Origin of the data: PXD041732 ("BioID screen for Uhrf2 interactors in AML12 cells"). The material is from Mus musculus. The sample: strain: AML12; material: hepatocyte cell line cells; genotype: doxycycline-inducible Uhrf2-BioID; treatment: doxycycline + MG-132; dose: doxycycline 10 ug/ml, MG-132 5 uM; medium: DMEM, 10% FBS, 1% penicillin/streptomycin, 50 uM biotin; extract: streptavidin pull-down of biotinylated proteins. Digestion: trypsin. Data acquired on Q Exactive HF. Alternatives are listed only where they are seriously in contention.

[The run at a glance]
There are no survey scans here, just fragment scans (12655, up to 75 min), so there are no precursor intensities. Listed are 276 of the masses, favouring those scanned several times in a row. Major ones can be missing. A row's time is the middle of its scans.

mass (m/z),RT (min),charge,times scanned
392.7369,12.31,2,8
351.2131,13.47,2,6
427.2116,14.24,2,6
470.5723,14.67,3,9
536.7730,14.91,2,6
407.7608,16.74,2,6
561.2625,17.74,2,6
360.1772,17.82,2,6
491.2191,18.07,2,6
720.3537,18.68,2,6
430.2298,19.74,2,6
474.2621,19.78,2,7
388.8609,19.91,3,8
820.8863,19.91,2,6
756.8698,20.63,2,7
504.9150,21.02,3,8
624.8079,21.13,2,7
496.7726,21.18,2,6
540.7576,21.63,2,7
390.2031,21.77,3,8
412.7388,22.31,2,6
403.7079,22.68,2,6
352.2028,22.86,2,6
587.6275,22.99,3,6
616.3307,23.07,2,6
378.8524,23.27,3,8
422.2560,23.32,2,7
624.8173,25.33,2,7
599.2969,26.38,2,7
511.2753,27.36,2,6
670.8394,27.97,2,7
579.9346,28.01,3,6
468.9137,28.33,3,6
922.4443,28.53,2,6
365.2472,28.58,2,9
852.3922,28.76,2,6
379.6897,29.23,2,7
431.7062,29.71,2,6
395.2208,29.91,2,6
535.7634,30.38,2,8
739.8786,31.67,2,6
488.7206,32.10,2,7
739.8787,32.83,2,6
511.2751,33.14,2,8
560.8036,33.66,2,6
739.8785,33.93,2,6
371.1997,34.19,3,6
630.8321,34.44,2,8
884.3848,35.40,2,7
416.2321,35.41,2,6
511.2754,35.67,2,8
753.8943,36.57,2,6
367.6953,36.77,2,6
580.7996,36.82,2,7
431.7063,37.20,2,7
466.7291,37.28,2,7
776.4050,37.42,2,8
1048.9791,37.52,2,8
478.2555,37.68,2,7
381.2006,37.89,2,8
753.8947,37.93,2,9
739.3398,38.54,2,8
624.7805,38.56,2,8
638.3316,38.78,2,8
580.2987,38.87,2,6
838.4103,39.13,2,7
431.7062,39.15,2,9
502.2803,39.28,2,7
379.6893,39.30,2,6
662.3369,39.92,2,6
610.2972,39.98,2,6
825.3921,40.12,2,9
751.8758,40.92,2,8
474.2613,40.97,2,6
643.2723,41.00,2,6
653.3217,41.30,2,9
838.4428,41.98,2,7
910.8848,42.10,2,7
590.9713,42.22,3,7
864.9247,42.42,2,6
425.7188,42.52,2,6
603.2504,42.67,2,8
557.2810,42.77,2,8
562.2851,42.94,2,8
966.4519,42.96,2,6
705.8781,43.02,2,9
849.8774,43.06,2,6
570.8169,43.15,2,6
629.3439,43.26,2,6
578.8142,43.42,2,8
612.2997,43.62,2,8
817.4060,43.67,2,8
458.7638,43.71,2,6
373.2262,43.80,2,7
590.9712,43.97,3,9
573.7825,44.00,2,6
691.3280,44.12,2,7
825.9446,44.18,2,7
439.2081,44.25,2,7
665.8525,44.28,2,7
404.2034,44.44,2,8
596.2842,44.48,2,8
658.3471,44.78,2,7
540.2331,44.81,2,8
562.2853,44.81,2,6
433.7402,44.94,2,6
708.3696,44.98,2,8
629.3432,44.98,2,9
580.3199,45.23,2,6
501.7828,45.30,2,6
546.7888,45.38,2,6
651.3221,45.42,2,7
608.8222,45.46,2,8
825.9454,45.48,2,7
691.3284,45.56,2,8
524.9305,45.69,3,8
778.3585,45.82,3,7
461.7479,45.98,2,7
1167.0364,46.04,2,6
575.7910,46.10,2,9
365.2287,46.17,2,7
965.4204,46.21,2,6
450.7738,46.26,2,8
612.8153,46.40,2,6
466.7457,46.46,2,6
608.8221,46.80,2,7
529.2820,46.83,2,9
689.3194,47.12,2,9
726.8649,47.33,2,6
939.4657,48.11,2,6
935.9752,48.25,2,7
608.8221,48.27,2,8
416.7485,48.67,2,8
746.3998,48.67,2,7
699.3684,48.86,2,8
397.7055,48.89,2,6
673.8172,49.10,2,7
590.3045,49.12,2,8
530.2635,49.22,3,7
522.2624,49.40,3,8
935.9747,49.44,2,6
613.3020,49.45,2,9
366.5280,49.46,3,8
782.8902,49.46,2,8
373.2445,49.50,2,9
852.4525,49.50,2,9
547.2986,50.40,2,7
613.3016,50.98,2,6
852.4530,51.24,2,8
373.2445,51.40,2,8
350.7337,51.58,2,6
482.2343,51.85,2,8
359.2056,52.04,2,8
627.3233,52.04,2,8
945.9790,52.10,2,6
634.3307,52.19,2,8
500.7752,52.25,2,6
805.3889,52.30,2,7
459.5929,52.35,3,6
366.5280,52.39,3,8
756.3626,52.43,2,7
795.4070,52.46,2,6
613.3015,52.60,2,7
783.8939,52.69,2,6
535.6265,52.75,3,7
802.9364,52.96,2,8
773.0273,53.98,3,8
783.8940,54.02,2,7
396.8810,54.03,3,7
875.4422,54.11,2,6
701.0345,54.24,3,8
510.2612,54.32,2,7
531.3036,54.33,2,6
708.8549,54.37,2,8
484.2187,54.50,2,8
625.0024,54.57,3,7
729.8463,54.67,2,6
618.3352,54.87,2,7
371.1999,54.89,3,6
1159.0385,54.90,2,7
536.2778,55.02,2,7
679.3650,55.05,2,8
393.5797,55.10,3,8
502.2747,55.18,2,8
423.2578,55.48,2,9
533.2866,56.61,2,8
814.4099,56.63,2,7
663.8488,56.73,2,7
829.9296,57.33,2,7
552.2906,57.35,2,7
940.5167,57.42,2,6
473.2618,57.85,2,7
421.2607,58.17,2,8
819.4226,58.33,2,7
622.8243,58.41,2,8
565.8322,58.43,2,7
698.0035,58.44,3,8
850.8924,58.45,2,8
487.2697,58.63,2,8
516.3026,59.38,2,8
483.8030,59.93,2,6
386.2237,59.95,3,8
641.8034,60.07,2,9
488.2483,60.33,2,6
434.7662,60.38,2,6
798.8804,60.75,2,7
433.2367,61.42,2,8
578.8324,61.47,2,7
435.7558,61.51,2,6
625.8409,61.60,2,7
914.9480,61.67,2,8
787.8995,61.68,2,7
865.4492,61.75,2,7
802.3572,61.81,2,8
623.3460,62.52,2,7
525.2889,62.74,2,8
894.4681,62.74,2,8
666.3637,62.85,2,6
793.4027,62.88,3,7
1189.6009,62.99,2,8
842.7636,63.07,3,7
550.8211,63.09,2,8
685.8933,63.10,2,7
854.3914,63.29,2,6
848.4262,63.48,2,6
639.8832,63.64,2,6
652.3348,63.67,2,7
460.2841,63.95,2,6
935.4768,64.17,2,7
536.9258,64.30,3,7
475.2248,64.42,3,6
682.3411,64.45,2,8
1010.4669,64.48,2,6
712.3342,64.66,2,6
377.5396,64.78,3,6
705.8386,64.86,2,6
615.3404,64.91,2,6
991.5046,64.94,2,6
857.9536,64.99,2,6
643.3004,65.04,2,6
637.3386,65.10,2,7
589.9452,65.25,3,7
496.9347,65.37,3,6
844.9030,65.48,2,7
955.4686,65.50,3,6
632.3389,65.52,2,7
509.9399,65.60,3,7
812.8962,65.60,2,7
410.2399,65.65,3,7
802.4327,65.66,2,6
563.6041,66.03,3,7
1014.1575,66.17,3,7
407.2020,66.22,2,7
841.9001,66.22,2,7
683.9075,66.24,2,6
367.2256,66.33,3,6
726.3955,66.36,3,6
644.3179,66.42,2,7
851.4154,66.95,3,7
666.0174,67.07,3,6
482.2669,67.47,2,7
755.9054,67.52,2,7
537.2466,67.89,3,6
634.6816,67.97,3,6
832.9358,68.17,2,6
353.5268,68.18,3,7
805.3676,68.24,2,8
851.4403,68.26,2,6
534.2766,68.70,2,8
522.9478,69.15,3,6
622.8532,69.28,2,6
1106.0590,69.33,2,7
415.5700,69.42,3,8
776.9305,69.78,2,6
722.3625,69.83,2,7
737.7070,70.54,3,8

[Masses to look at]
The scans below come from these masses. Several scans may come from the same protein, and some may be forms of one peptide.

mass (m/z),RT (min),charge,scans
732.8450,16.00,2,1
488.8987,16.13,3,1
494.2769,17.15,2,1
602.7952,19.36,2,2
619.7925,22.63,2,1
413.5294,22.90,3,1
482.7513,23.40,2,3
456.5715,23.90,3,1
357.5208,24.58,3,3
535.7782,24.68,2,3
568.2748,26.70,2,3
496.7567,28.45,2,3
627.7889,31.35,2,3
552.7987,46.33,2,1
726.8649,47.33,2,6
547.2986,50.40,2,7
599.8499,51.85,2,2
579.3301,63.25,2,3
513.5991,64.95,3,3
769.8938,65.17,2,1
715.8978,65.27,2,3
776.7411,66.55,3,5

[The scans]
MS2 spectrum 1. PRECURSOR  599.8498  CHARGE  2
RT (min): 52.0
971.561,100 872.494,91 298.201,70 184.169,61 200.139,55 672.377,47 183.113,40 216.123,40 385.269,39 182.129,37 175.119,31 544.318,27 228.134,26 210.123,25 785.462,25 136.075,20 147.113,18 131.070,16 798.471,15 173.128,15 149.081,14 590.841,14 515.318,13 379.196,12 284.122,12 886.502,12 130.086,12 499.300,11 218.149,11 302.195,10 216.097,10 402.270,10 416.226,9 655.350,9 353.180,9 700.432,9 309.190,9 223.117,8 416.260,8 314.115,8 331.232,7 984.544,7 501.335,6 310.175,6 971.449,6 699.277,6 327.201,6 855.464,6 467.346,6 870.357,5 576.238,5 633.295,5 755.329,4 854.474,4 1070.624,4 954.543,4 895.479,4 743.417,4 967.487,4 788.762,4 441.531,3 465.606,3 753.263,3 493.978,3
Assignments: 175.119: y(1), 416.260: y(3), 544.318: y(4), 672.377: y(5), 785.462: y(6), 872.494: y(7), 971.561: y(8), 1070.624: y(9), 228.134: b(2), 327.201: b(3), 655.350: y(5)-NH3, 854.474: y(7)-H2O, 855.464: y(7)-NH3, 954.543: y(8)-NH3, 210.123: b(2)-H2O, 309.190: b(3)-H2O, 310.175: b(3)-NH3, 200.139: a(2), 590.841: parent-H2O²⁺
Suggested sequence: QVVSLQQQLR
Confidence: high
Next best: none in contention
Protein: Kinesin-like protein KIF20B (Kif20b, Q80WE4)

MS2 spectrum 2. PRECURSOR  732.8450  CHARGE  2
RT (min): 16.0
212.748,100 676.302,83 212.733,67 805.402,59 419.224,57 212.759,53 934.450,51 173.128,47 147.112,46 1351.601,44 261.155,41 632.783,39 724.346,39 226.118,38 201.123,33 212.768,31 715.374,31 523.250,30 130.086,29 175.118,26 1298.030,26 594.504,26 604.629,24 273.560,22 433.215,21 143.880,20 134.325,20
Assignments: 147.112: y(1), 261.155: y(2), 419.224: y(4), 805.402: y(7), 934.450: y(8), 632.783: y(11)²⁺, 1351.601: y(12), 676.302: y(12)²⁺, 201.123: b(2), 130.086: y(1)-NH3, 173.128: a(2)
Suggested sequence: LSSDQEKEESANK
Confidence: high
Next best: none in contention
Protein: Kinesin-like protein KIF20B (Kif20b, Q80WE4)

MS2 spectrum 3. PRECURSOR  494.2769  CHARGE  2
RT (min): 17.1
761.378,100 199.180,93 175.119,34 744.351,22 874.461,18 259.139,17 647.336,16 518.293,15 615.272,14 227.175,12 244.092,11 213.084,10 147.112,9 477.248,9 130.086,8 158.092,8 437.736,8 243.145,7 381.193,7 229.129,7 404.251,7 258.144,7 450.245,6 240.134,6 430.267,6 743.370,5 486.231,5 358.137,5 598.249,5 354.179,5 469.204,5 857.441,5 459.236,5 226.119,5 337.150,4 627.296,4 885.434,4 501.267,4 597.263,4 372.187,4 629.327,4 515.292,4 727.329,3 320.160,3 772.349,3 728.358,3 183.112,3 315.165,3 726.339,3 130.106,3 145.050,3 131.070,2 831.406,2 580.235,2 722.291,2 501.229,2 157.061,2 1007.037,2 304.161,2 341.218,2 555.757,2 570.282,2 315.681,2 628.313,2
Assignments: 147.112: y(1), 404.251: y(3), 518.293: y(4), 647.336: y(5), 761.378: y(6), 381.193: y(6)²⁺, 874.461: y(7), 437.736: y(7)²⁺, 227.175: b(2), 341.218: b(3), 130.086: y(1)-NH3, 258.144: y(2)-H2O, 501.267: y(4)-NH3, 629.327: y(5)-H2O, 315.165: y(5)-H2O²⁺, 743.370: y(6)-H2O, 744.351: y(6)-NH3, 372.187: y(6)-H2O²⁺, 857.441: y(7)-NH3, 199.180: a(2), 243.145: NK internal, 244.092: NE internal, 358.137: NEN internal, 486.231: NENK internal, 501.229: ENKE internal
Suggested sequence: LINENKEK
Confidence: high
Next best: none in contention
Protein: Kinesin-like protein KIF20B (Kif20b, Q80WE4)

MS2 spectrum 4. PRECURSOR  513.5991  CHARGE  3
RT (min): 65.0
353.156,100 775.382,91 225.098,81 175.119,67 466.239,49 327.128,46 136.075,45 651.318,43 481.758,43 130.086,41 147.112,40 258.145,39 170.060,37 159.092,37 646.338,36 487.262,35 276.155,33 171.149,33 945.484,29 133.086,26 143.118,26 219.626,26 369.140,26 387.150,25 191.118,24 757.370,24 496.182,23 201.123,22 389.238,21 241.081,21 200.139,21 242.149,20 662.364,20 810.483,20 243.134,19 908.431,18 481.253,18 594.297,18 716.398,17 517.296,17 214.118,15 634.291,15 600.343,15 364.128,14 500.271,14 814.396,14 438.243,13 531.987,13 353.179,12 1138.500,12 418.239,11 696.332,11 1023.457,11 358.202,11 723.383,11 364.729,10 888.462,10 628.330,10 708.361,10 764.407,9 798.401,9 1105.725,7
Assignments: 147.112: y(1), 276.155: y(2), 389.238: y(3), 517.296: y(4), 646.338: y(5), 775.382: y(6), 888.462: y(7), 945.484: y(8), 225.098: b(2), 353.156: b(3), 466.239: b(4), 594.297: b(5), 651.318: b(6), 764.407: b(7), 130.086: y(1)-NH3, 258.145: y(2)-H2O, 500.271: y(4)-NH3, 628.330: y(5)-H2O, 757.370: y(6)-H2O, 634.291: b(6)-NH3, 438.243: a(4), 242.149: QI internal, 243.134: LE internal, 369.140: EEQ-H2O internal, 387.150: EEQ internal
Suggested sequence: SHQIQGLEEQIEK
Confidence: high
Next best: none in contention
Protein: Kinesin-like protein KIF20B (Kif20b, Q80WE4)

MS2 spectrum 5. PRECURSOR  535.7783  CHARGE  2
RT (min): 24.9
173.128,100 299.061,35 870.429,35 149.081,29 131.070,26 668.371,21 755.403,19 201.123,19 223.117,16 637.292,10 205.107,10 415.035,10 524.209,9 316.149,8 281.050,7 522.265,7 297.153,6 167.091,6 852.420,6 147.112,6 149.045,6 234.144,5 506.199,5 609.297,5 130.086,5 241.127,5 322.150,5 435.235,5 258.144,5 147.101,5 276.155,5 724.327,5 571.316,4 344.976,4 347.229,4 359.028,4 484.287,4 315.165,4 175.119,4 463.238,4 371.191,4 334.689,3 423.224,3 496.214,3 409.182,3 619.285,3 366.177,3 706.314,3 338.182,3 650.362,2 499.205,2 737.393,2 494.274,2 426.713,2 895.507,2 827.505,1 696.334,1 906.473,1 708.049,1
Assignments: 147.112: y(1), 234.144: y(2), 347.229: y(3), 484.287: y(4), 571.316: y(5), 668.371: y(6), 334.689: y(6)²⁺, 755.403: y(7), 870.429: y(8), 201.123: b(2), 316.149: b(3), 724.327: b(7), 130.086: y(1)-NH3, 650.362: y(6)-H2O, 737.393: y(7)-H2O, 852.420: y(8)-H2O, 426.713: y(8)-H2O²⁺, 706.314: b(7)-H2O, 173.128: a(2), 696.334: a(7), 322.150: PSH internal, 338.182: SHI internal, 409.182: SPSH internal, 435.235: PSHI internal, 522.265: PSHIS internal
Suggested sequence: SLDSPSHISK
Confidence: high
Next best: none in contention
Protein: Kinesin-like protein KIF20B (Kif20b, Q80WE4)

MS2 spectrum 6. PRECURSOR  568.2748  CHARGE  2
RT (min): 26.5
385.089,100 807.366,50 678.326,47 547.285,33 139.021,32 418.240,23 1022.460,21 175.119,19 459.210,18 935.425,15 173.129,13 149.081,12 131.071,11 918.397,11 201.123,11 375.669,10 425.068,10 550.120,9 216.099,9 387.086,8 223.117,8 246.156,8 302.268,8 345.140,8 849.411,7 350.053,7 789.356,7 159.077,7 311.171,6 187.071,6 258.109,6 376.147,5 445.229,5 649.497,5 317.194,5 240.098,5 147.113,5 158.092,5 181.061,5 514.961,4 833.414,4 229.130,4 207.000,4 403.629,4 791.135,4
Assignments: 175.119: y(1), 246.156: y(2), 317.194: y(3), 418.240: y(4), 547.285: y(5), 678.326: y(6), 807.366: y(7), 935.425: y(8), 1022.460: y(9), 201.123: b(2), 158.092: y(1)-NH3, 229.130: y(2)-NH3, 789.356: y(7)-H2O, 918.397: y(8)-NH3, 459.210: y(8)-H2O²⁺, 311.171: b(3)-H2O, 173.129: a(2), 216.099: SQ internal, 240.098: QE-H2O internal, 258.109: QE internal, 345.140: SQE internal
Suggested sequence: LSQEMETAAR
Confidence: high
Next best: none in contention
Protein: Kinesin-like protein KIF20B (Kif20b, Q80WE4)

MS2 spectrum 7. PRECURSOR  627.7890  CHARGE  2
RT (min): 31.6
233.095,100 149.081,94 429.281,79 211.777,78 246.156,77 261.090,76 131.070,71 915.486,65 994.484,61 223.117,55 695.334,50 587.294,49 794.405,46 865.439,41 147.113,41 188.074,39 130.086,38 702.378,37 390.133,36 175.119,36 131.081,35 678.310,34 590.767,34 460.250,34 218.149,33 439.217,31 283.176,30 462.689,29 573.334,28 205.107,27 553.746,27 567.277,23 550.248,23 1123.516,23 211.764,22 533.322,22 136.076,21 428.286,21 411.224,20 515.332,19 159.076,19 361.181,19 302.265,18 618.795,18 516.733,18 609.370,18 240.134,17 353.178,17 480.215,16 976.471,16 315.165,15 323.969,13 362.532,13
Assignments: 147.113: y(1), 439.217: y(3), 567.277: y(4), 695.334: y(5), 794.405: y(6), 865.439: y(7), 994.484: y(8), 1123.516: y(9), 261.090: b(2), 390.133: b(3), 130.086: y(1)-NH3, 550.248: y(4)-NH3, 678.310: y(5)-NH3, 976.471: y(8)-H2O, 233.095: a(2), 136.076: imm(Y)
Suggested sequence: MEEAVQQYEK
Confidence: high
Next best: none in contention
Protein: Kinesin-like protein KIF20B (Kif20b, Q80WE4)

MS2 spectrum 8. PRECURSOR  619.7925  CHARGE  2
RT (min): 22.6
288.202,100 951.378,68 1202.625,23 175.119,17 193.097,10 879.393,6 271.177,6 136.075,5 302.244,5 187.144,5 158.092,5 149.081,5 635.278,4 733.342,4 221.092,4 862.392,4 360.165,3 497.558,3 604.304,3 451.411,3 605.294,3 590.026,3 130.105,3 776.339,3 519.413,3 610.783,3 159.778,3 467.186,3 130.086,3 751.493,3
Assignments: 175.119: y(1), 288.202: y(2), 604.304: y(5), 733.342: y(6), 862.392: y(7), 221.092: b(2), 635.278: b(5), 951.378: b(8), 158.092: y(1)-NH3, 271.177: y(2)-NH3, 360.165: b(3)-NH3, 467.186: b(8)-H2O²⁺, 193.097: a(2), 610.783: parent-H2O²⁺, 136.075: imm(Y)
Suggested sequence: GYREENSDLR
Confidence: high
Next best: none in contention
Protein: Kinesin-like protein KIF20B (Kif20b, Q80WE4)

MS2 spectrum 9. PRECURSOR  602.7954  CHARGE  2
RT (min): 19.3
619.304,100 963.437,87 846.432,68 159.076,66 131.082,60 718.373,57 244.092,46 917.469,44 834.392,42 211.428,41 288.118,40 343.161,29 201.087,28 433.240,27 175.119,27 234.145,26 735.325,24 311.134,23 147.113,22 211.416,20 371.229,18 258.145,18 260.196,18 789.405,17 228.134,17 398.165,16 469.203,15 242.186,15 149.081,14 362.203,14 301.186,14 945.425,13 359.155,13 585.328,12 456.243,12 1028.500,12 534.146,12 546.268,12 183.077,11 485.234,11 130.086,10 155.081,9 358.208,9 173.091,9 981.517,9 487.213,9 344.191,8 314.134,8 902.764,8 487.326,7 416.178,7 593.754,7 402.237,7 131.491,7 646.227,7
Assignments: 147.113: y(1), 234.145: y(2), 362.203: y(3), 433.240: y(4), 619.304: y(6), 718.373: y(7), 789.405: y(8), 846.432: y(9), 917.469: y(10), 159.076: b(2), 288.118: b(3), 359.155: b(4), 416.178: b(5), 487.213: b(6), 130.086: y(1)-NH3, 344.191: y(3)-H2O, 1028.500: y(11)-H2O, 398.165: b(5)-H2O, 469.203: b(6)-H2O, 131.082: a(2), 173.091: AE-CO internal, 183.077: AE-H2O internal, 201.087: AE internal, 228.134: GAV internal
Suggested sequence: SAEAGAVGEAQSK
Confidence: high
Next best: none in contention
Protein: ATP-dependent RNA helicase DHX29 (Dhx29, Q6PGC1)

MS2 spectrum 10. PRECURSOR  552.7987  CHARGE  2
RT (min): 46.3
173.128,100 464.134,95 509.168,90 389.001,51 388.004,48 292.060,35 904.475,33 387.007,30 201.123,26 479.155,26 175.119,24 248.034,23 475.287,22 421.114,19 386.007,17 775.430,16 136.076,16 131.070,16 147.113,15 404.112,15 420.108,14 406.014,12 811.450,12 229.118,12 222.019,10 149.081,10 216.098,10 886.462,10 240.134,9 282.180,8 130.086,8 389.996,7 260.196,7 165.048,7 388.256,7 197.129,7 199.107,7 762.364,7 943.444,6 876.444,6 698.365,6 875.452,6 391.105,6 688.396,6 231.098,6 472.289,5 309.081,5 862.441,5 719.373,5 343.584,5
Assignments: 147.113: y(1), 260.196: y(2), 388.256: y(3), 475.287: y(4), 688.396: y(6), 775.430: y(7), 904.475: y(8), 201.123: b(2), 130.086: y(1)-NH3, 886.462: y(8)-H2O, 173.128: a(2)
Suggested sequence: SIESNVSQIK
Confidence: high
Next best: none in contention
Protein: Kinesin-like protein KIF20B (Kif20b, Q80WE4)

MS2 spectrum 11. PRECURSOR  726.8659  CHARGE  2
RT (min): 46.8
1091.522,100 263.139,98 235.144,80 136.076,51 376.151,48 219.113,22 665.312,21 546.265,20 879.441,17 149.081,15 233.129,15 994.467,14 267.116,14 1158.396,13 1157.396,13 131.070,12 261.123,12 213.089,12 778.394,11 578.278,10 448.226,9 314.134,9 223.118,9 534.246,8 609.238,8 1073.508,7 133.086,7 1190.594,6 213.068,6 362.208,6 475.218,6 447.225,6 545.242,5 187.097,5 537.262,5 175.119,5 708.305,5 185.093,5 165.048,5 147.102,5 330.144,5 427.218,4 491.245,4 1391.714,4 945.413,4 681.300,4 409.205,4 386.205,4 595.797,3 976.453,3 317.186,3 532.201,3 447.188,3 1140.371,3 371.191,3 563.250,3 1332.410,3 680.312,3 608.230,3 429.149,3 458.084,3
Assignments: 491.245: y(4), 578.278: y(5), 665.312: y(6), 778.394: y(7), 879.441: y(8), 994.467: y(9), 1091.522: y(10), 546.265: y(10)²⁺, 1190.594: y(11), 595.797: y(11)²⁺, 263.139: b(2), 362.208: b(3), 386.205: y(3)-H2O, 976.453: y(9)-H2O, 1073.508: y(10)-H2O, 537.262: y(10)-H2O²⁺, 235.144: a(2), 185.093: PD-CO internal, 213.089: PD internal, 314.134: PDT internal, 427.218: PDTL internal, 475.218: YVPD internal, 136.076: imm(Y)
Suggested sequence: VYVPDTLSSSQEK
Confidence: high
Next best: none in contention
Protein: Kinesin-like protein KIF20B (Kif20b, Q80WE4)

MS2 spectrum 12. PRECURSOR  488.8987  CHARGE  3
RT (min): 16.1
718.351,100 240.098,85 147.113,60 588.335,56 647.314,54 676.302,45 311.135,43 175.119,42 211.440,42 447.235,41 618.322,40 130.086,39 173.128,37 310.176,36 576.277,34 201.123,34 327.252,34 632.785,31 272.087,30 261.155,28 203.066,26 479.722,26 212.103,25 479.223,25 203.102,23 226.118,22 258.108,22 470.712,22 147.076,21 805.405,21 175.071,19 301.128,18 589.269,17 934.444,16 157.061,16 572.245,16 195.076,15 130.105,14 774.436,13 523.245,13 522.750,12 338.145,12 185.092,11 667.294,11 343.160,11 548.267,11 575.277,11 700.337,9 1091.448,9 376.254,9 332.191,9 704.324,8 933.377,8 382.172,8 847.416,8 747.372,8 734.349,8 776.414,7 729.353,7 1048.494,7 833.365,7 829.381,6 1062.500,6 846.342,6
The same neutral mass as scan 2, at another charge and at about the same time. The peaks in common include that scan's b(2), y(1), y(2), y(7), y(8), y(11)²⁺ and y(12)²⁺.
Assignments: 147.113: y(1), 261.155: y(2), 332.191: y(3), 548.267: y(5), 805.405: y(7), 934.444: y(8), 1062.500: y(9), 589.269: y(10)²⁺, 632.785: y(11)²⁺, 676.302: y(12)²⁺, 201.123: b(2), 130.086: y(1)-NH3, 522.750: y(9)-H2O²⁺, 523.245: y(9)-NH3²⁺, 667.294: y(12)-H2O²⁺, 173.128: a(2)
Suggested sequence: LSSDQEKEESANK
Confidence: high
Next best: none in contention
Protein: Kinesin-like protein KIF20B (Kif20b, Q80WE4)
Likely interfering peptide: EQAAEHYK [z=2] - 258.108: b(2), 310.176: y(2), 447.235: y(3), 576.277: y(4), 647.314: y(5), 718.351: y(6)

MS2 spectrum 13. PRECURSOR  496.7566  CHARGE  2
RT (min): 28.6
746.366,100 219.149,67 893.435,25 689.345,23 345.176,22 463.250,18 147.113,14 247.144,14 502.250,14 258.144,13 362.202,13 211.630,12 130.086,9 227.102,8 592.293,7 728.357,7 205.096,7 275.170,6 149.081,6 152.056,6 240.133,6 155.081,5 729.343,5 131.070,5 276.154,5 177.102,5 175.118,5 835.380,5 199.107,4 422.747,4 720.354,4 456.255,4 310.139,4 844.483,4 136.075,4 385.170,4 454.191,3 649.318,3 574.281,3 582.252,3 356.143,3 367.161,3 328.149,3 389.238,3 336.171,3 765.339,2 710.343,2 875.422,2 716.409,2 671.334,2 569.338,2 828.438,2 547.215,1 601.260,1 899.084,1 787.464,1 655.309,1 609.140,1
Assignments: 147.113: y(1), 275.170: y(2), 362.202: y(3), 463.250: y(4), 592.293: y(5), 689.345: y(6), 345.176: y(6)²⁺, 746.366: y(7), 893.435: y(8), 247.144: b(2), 130.086: y(1)-NH3, 258.144: y(2)-NH3, 574.281: y(5)-H2O, 671.334: y(6)-H2O, 336.171: y(6)-H2O²⁺, 728.357: y(7)-H2O, 729.343: y(7)-NH3, 875.422: y(8)-H2O, 219.149: a(2), 155.081: GP internal, 177.102: FG-CO internal, 199.107: PE-CO internal, 205.096: FG internal, 227.102: PE internal, 310.139: PET-H2O internal, 328.149: PET internal, 385.170: GPET internal
Suggested sequence: VFGPETSQK
Confidence: high
Next best: none in contention
Protein: Kinesin-like protein KIF20B (Kif20b, Q80WE4)

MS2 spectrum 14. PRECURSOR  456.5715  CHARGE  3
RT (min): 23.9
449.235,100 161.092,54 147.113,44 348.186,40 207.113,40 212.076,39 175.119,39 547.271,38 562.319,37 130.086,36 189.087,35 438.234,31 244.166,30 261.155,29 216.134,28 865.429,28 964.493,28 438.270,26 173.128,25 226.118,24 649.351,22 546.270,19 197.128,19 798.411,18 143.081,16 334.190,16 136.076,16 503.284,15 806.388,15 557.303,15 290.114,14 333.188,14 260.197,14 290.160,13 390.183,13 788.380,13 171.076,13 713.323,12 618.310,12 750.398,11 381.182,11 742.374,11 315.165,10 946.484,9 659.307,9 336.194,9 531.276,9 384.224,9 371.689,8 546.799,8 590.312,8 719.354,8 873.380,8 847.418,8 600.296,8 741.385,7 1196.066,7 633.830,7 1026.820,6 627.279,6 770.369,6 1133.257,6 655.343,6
Assignments: 147.113: y(1), 261.155: y(2), 348.186: y(3), 449.235: y(4), 562.319: y(5), 649.351: y(6), 750.398: y(7), 865.429: y(8), 964.493: y(9), 546.799: y(10)²⁺, 590.312: y(11)²⁺, 633.830: y(12)²⁺, 189.087: b(2), 503.284: b(5), 618.310: b(6), 719.354: b(7), 806.388: b(8), 130.086: y(1)-NH3, 847.418: y(8)-H2O, 946.484: y(9)-H2O, 171.076: b(2)-H2O, 600.296: b(6)-H2O, 788.380: b(8)-H2O, 161.092: a(2), 216.134: SK internal
Suggested sequence: TSSKVDTSLTSNK
Confidence: high
Next best: none in contention
Protein: Kinesin-like protein KIF20B (Kif20b, Q80WE4)

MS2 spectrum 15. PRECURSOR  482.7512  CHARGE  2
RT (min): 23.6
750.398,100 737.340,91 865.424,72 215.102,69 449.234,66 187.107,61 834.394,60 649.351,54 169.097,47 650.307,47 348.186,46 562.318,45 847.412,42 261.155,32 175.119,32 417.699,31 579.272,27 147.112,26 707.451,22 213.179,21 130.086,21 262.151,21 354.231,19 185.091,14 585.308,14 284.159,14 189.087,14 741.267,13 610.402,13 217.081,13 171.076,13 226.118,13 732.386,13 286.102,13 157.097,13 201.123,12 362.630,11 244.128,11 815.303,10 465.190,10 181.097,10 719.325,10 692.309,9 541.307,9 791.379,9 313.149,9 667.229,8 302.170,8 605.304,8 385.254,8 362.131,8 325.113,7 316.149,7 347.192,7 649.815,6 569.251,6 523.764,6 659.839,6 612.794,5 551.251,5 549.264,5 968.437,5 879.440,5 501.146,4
Against scan 14, the neutral mass is about 403.20 Da lighter. Recurring here: scan 14's y(1), y(2), y(3), y(4), y(5), y(6), y(7) and y(8). Shifted by that mass: scan 14's b(6) to 215.102 (b(2) here), b(7) to 316.149 (b(3) here).
Assignments: 147.112: y(1), 261.155: y(2), 348.186: y(3), 449.234: y(4), 562.318: y(5), 649.351: y(6), 750.398: y(7), 865.424: y(8), 215.102: b(2), 316.149: b(3), 130.086: y(1)-NH3, 244.128: y(2)-NH3, 732.386: y(7)-H2O, 847.412: y(8)-H2O, 187.107: a(2), 171.076: TS-H2O internal, 189.087: TS internal, 201.123: SL internal, 217.081: DT internal, 284.159: TSL-H2O internal, 302.170: TSL internal
Suggested sequence: VDTSLTSNK
Confidence: high
Next best: none in contention
Protein: Kinesin-like protein KIF20B (Kif20b, Q80WE4)

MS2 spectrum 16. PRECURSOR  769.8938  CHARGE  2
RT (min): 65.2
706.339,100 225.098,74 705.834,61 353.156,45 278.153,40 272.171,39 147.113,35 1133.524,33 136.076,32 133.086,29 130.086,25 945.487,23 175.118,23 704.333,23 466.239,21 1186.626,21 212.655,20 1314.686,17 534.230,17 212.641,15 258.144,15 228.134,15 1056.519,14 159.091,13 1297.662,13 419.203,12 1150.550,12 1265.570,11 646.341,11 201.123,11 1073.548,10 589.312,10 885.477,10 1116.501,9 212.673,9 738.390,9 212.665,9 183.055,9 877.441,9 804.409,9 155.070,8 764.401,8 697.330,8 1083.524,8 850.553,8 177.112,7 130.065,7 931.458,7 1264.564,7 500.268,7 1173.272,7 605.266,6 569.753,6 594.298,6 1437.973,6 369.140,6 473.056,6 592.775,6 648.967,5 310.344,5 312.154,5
Same neutral mass as scan 4, at another charge and at about the same time. Shared peaks include that scan's b(2), b(3), b(4), b(5), b(7), y(1), y(5) and y(8).
Assignments: 147.113: y(1), 646.341: y(5), 945.487: y(8), 1073.548: y(9), 1186.626: y(10), 1314.686: y(11), 225.098: b(2), 353.156: b(3), 466.239: b(4), 594.298: b(5), 764.401: b(7), 1150.550: b(10), 130.086: y(1)-NH3, 258.144: y(2)-H2O, 500.268: y(4)-NH3, 1056.519: y(9)-NH3, 1297.662: y(11)-NH3, 1133.524: b(10)-NH3
Suggested sequence: SHQIQGLEEQIEK
Confidence: high
Next best: none in contention
Protein: Kinesin-like protein KIF20B (Kif20b, Q80WE4)

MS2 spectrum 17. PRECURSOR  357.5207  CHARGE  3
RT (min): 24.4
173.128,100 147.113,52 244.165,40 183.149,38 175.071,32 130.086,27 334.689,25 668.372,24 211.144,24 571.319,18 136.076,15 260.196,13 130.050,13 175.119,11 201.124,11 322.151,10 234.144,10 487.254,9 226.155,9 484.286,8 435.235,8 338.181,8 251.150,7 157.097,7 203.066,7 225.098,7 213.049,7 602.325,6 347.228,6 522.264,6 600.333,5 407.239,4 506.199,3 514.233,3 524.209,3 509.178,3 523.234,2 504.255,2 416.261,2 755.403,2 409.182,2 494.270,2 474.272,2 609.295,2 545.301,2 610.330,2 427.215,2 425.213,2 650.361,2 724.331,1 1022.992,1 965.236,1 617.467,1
The same neutral mass as scan 5, at another charge and at about the same time. Recurring here: scan 5's y(1), y(2), y(3), y(4), y(5), y(6), y(6)²⁺ and y(7).
Assignments: 147.113: y(1), 234.144: y(2), 347.228: y(3), 484.286: y(4), 571.319: y(5), 668.372: y(6), 334.689: y(6)²⁺, 755.403: y(7), 201.124: b(2), 724.331: b(7), 130.086: y(1)-NH3, 650.361: y(6)-H2O, 173.128: a(2), 175.071: DS-CO internal, 203.066: DS internal, 225.098: SH internal, 251.150: HI internal, 322.151: PSH internal, 338.181: SHI internal, 409.182: SPSH internal, 425.213: SHIS internal, 435.235: PSHI internal, 522.264: PSHIS internal
Suggested sequence: SLDSPSHISK
Confidence: high
Next best: none in contention
Protein: Kinesin-like protein KIF20B (Kif20b, Q80WE4)

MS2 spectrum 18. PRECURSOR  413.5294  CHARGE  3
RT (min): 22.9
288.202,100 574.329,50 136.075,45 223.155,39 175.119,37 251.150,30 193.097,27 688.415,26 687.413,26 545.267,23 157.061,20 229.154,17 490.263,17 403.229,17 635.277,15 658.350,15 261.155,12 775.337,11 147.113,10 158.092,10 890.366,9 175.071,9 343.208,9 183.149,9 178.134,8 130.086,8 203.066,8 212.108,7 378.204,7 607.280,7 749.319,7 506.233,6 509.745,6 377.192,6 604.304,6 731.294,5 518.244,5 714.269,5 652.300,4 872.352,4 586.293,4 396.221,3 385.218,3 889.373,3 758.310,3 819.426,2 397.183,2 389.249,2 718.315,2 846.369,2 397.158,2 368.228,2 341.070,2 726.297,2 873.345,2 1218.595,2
The same neutral mass as scan 8, at another charge and at about the same time. The peaks in common include that scan's b(5), y(1), y(2) and y(5).
Assignments: 175.119: y(1), 288.202: y(2), 403.229: y(3), 490.263: y(4), 604.304: y(5), 509.745: y(8)²⁺, 377.192: b(3), 506.233: b(4), 635.277: b(5), 749.319: b(6), 158.092: y(1)-NH3, 385.218: y(3)-H2O, 586.293: y(5)-H2O, 193.097: a(2), 607.280: a(5), 175.071: SD-CO internal, 203.066: SD internal, 136.075: imm(Y)
Suggested sequence: GYREENSDLR
Confidence: high
Next best: none in contention
Protein: Kinesin-like protein KIF20B (Kif20b, Q80WE4)

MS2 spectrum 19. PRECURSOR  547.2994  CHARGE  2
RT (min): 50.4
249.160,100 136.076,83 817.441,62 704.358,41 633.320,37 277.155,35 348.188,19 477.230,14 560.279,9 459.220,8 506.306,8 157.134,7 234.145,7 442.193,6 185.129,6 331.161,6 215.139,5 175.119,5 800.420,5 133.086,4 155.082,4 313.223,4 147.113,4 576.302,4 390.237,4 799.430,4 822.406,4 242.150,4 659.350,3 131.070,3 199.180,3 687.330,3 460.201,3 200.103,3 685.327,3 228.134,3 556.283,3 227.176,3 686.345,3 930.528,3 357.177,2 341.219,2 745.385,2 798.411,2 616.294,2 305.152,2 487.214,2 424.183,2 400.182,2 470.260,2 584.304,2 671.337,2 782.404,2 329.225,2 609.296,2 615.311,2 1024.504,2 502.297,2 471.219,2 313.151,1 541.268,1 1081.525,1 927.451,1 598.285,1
Assignments: -
Suggested sequence: unknown

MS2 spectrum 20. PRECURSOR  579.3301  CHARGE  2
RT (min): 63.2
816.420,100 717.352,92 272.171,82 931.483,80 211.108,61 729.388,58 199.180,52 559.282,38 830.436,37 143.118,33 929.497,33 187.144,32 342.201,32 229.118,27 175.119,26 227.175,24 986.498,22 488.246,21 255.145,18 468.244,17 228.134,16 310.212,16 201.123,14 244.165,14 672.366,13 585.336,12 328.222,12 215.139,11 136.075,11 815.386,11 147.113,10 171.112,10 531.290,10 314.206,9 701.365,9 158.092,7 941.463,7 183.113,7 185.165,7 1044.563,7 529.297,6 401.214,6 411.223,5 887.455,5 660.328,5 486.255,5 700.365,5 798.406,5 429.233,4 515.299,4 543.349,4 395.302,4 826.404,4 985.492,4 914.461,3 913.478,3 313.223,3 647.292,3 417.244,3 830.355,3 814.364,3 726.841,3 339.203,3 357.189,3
Assignments: 175.119: y(1), 417.244: y(3), 531.290: y(4), 660.328: y(5), 717.352: y(6), 830.436: y(7), 931.483: y(8), 1044.563: y(9), 227.175: b(2), 328.222: b(3), 158.092: y(1)-NH3, 913.478: y(8)-H2O, 914.461: y(8)-NH3, 310.212: b(3)-H2O, 199.180: a(2)
Suggested sequence: LLTIGENELR
Confidence: high
Next best: none in contention
Protein: Kinesin-like protein KIF20B (Kif20b, Q80WE4)

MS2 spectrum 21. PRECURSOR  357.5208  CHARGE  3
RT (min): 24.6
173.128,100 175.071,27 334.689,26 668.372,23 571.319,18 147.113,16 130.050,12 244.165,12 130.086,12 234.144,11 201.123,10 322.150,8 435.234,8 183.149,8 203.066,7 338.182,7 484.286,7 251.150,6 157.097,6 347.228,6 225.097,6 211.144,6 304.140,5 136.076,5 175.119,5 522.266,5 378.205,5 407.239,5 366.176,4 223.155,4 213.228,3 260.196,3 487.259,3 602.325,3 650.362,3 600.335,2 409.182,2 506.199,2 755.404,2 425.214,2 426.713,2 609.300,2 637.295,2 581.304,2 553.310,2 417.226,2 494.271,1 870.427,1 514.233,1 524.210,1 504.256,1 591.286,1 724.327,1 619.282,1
Same precursor as scan 17 and at about the same time. Recurring here: scan 17's y(1), y(2), y(3), y(4), y(5), y(6), y(6)²⁺ and y(7).
Assignments: 147.113: y(1), 234.144: y(2), 347.228: y(3), 484.286: y(4), 571.319: y(5), 668.372: y(6), 334.689: y(6)²⁺, 755.404: y(7), 378.205: y(7)²⁺, 870.427: y(8), 201.123: b(2), 724.327: b(7), 130.086: y(1)-NH3, 553.310: y(5)-H2O, 650.362: y(6)-H2O, 426.713: y(8)-H2O²⁺, 173.128: a(2), 175.071: DS-CO internal, 203.066: DS internal, 223.155: HI-CO internal, 225.097: SH internal, 251.150: HI internal, 304.140: PSH-H2O internal, 322.150: PSH internal, 338.182: SHI internal, 409.182: SPSH internal, 425.214: SHIS internal, 435.234: PSHI internal, 522.266: PSHIS internal
Suggested sequence: SLDSPSHISK
Confidence: high
Next best: none in contention
Protein: Kinesin-like protein KIF20B (Kif20b, Q80WE4)

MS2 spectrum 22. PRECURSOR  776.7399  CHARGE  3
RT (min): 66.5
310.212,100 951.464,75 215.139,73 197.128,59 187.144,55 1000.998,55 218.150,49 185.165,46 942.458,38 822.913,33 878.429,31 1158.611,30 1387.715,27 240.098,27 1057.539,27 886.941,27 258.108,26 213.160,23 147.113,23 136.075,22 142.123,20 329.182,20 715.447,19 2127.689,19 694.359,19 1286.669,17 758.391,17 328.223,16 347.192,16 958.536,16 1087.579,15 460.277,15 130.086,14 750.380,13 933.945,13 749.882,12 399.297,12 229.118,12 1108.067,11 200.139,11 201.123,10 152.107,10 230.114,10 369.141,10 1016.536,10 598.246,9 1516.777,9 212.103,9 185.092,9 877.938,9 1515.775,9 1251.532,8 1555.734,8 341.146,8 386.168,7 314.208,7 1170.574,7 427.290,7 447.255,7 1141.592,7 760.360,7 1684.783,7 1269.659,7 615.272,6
Assignments: 147.113: y(1), 218.150: y(2), 347.192: y(3), 460.277: y(4), 715.447: y(6), 958.536: y(8), 1087.579: y(9), 1158.611: y(10), 1286.669: y(11), 1387.715: y(12), 694.359: y(12)²⁺, 1515.775: y(13), 758.391: y(13)²⁺, 822.913: y(14)²⁺, 886.941: y(15)²⁺, 951.464: y(16)²⁺, 1000.998: y(17)²⁺, 1057.539: y(18)²⁺, 1108.067: y(19)²⁺, 215.139: b(2), 328.223: b(3), 427.290: b(4), 130.086: y(1)-NH3, 200.139: y(2)-H2O, 201.123: y(2)-NH3, 329.182: y(3)-H2O, 1141.592: y(10)-NH3, 749.882: y(13)-NH3²⁺, 877.938: y(15)-H2O²⁺, 878.429: y(15)-NH3²⁺, 942.458: y(16)-H2O²⁺, 197.128: b(2)-H2O, 310.212: b(3)-H2O, 187.144: a(2), 399.297: a(4), 185.165: LV-CO internal, 212.103: QT-H2O internal, 213.160: LV internal, 229.118: VE internal, 230.114: QT internal, 240.098: EQ-H2O internal, 258.108: EQ internal, 314.208: TLV internal, 386.168: QEQ internal, 750.380: y(13)-NH3²⁺ isotope, 1516.777: y(13) isotope
Suggested sequence: LTLVEQEQTQAEQDRVLEAK
Confidence: high
Next best: none in contention
Protein: Kinesin-like protein KIF20B (Kif20b, Q80WE4)

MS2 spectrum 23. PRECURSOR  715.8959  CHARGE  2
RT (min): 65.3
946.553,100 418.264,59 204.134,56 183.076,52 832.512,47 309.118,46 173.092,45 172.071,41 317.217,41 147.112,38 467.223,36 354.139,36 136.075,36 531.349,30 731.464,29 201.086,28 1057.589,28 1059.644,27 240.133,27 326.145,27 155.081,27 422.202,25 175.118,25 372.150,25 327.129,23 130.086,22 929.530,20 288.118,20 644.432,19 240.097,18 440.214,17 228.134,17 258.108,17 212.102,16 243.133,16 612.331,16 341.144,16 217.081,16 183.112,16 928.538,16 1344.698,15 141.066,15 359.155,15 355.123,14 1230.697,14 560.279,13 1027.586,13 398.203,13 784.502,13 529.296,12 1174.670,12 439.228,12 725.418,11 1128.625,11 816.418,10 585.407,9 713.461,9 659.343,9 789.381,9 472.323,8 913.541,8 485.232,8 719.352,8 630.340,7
Assignments: 147.112: y(1), 204.134: y(2), 317.217: y(3), 418.264: y(4), 531.349: y(5), 644.432: y(6), 731.464: y(7), 832.512: y(8), 946.553: y(9), 1059.644: y(10), 1230.697: y(12), 201.086: b(2), 258.108: b(3), 372.150: b(4), 485.232: b(5), 130.086: y(1)-NH3, 928.538: y(9)-H2O, 929.530: y(9)-NH3, 183.076: b(2)-H2O, 240.097: b(3)-H2O, 354.139: b(4)-H2O, 355.123: b(4)-NH3, 467.223: b(5)-H2O, 173.092: a(2), 172.071: GN internal, 228.134: NI internal
Suggested sequence: EAGNINTSLLTLGK
Confidence: high
Next best: none in contention
Protein: Kinesin-like protein KIF20B (Kif20b, Q80WE4)

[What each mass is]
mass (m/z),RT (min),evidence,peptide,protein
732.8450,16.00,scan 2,LSSDQEKEESANK,Kif20b
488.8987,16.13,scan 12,LSSDQEKEESANK,Kif20b
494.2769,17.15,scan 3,LINENKEK,Kif20b
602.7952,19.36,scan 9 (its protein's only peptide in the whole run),SAEAGAVGEAQSK,Dhx29 (rests on one peptide)
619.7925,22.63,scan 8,GYREENSDLR,Kif20b
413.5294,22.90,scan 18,GYREENSDLR,Kif20b
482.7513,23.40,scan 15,VDTSLTSNK,Kif20b
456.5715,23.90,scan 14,TSSKVDTSLTSNK,Kif20b
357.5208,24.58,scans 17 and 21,SLDSPSHISK,Kif20b
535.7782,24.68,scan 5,SLDSPSHISK,Kif20b
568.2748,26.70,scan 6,LSQEMETAAR,Kif20b
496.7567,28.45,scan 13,VFGPETSQK,Kif20b
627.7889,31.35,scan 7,MEEAVQQYEK,Kif20b
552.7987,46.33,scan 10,SIESNVSQIK,Kif20b
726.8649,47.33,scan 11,VYVPDTLSSSQEK,Kif20b
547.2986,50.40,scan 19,unknown,-
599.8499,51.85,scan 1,QVVSLQQQLR,Kif20b
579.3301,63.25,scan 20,LLTIGENELR,Kif20b
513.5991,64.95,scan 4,SHQIQGLEEQIEK,Kif20b
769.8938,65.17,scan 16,SHQIQGLEEQIEK,Kif20b
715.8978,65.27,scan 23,EAGNINTSLLTLGK,Kif20b
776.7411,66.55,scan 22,LTLVEQEQTQAEQDRVLEAK,Kif20b

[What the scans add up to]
- Scans 1, 2, 3, 4, 5, 6, 7, 8, 10, 11, 12, 13, 14, 15, 16, 17, 18, 20, 21, 22 and 23: 16 peptides of Kinesin-like protein KIF20B (Kif20b, Q80WE4). These scans cover residues 118-126, 204-216, 398-411, 477-489, 585-592, 750-762, 843-852, 864-873, 917-936, 947-956, 1027-1039, 1046-1055, 1306-1315 and 1332-1351 of its 1774 residues.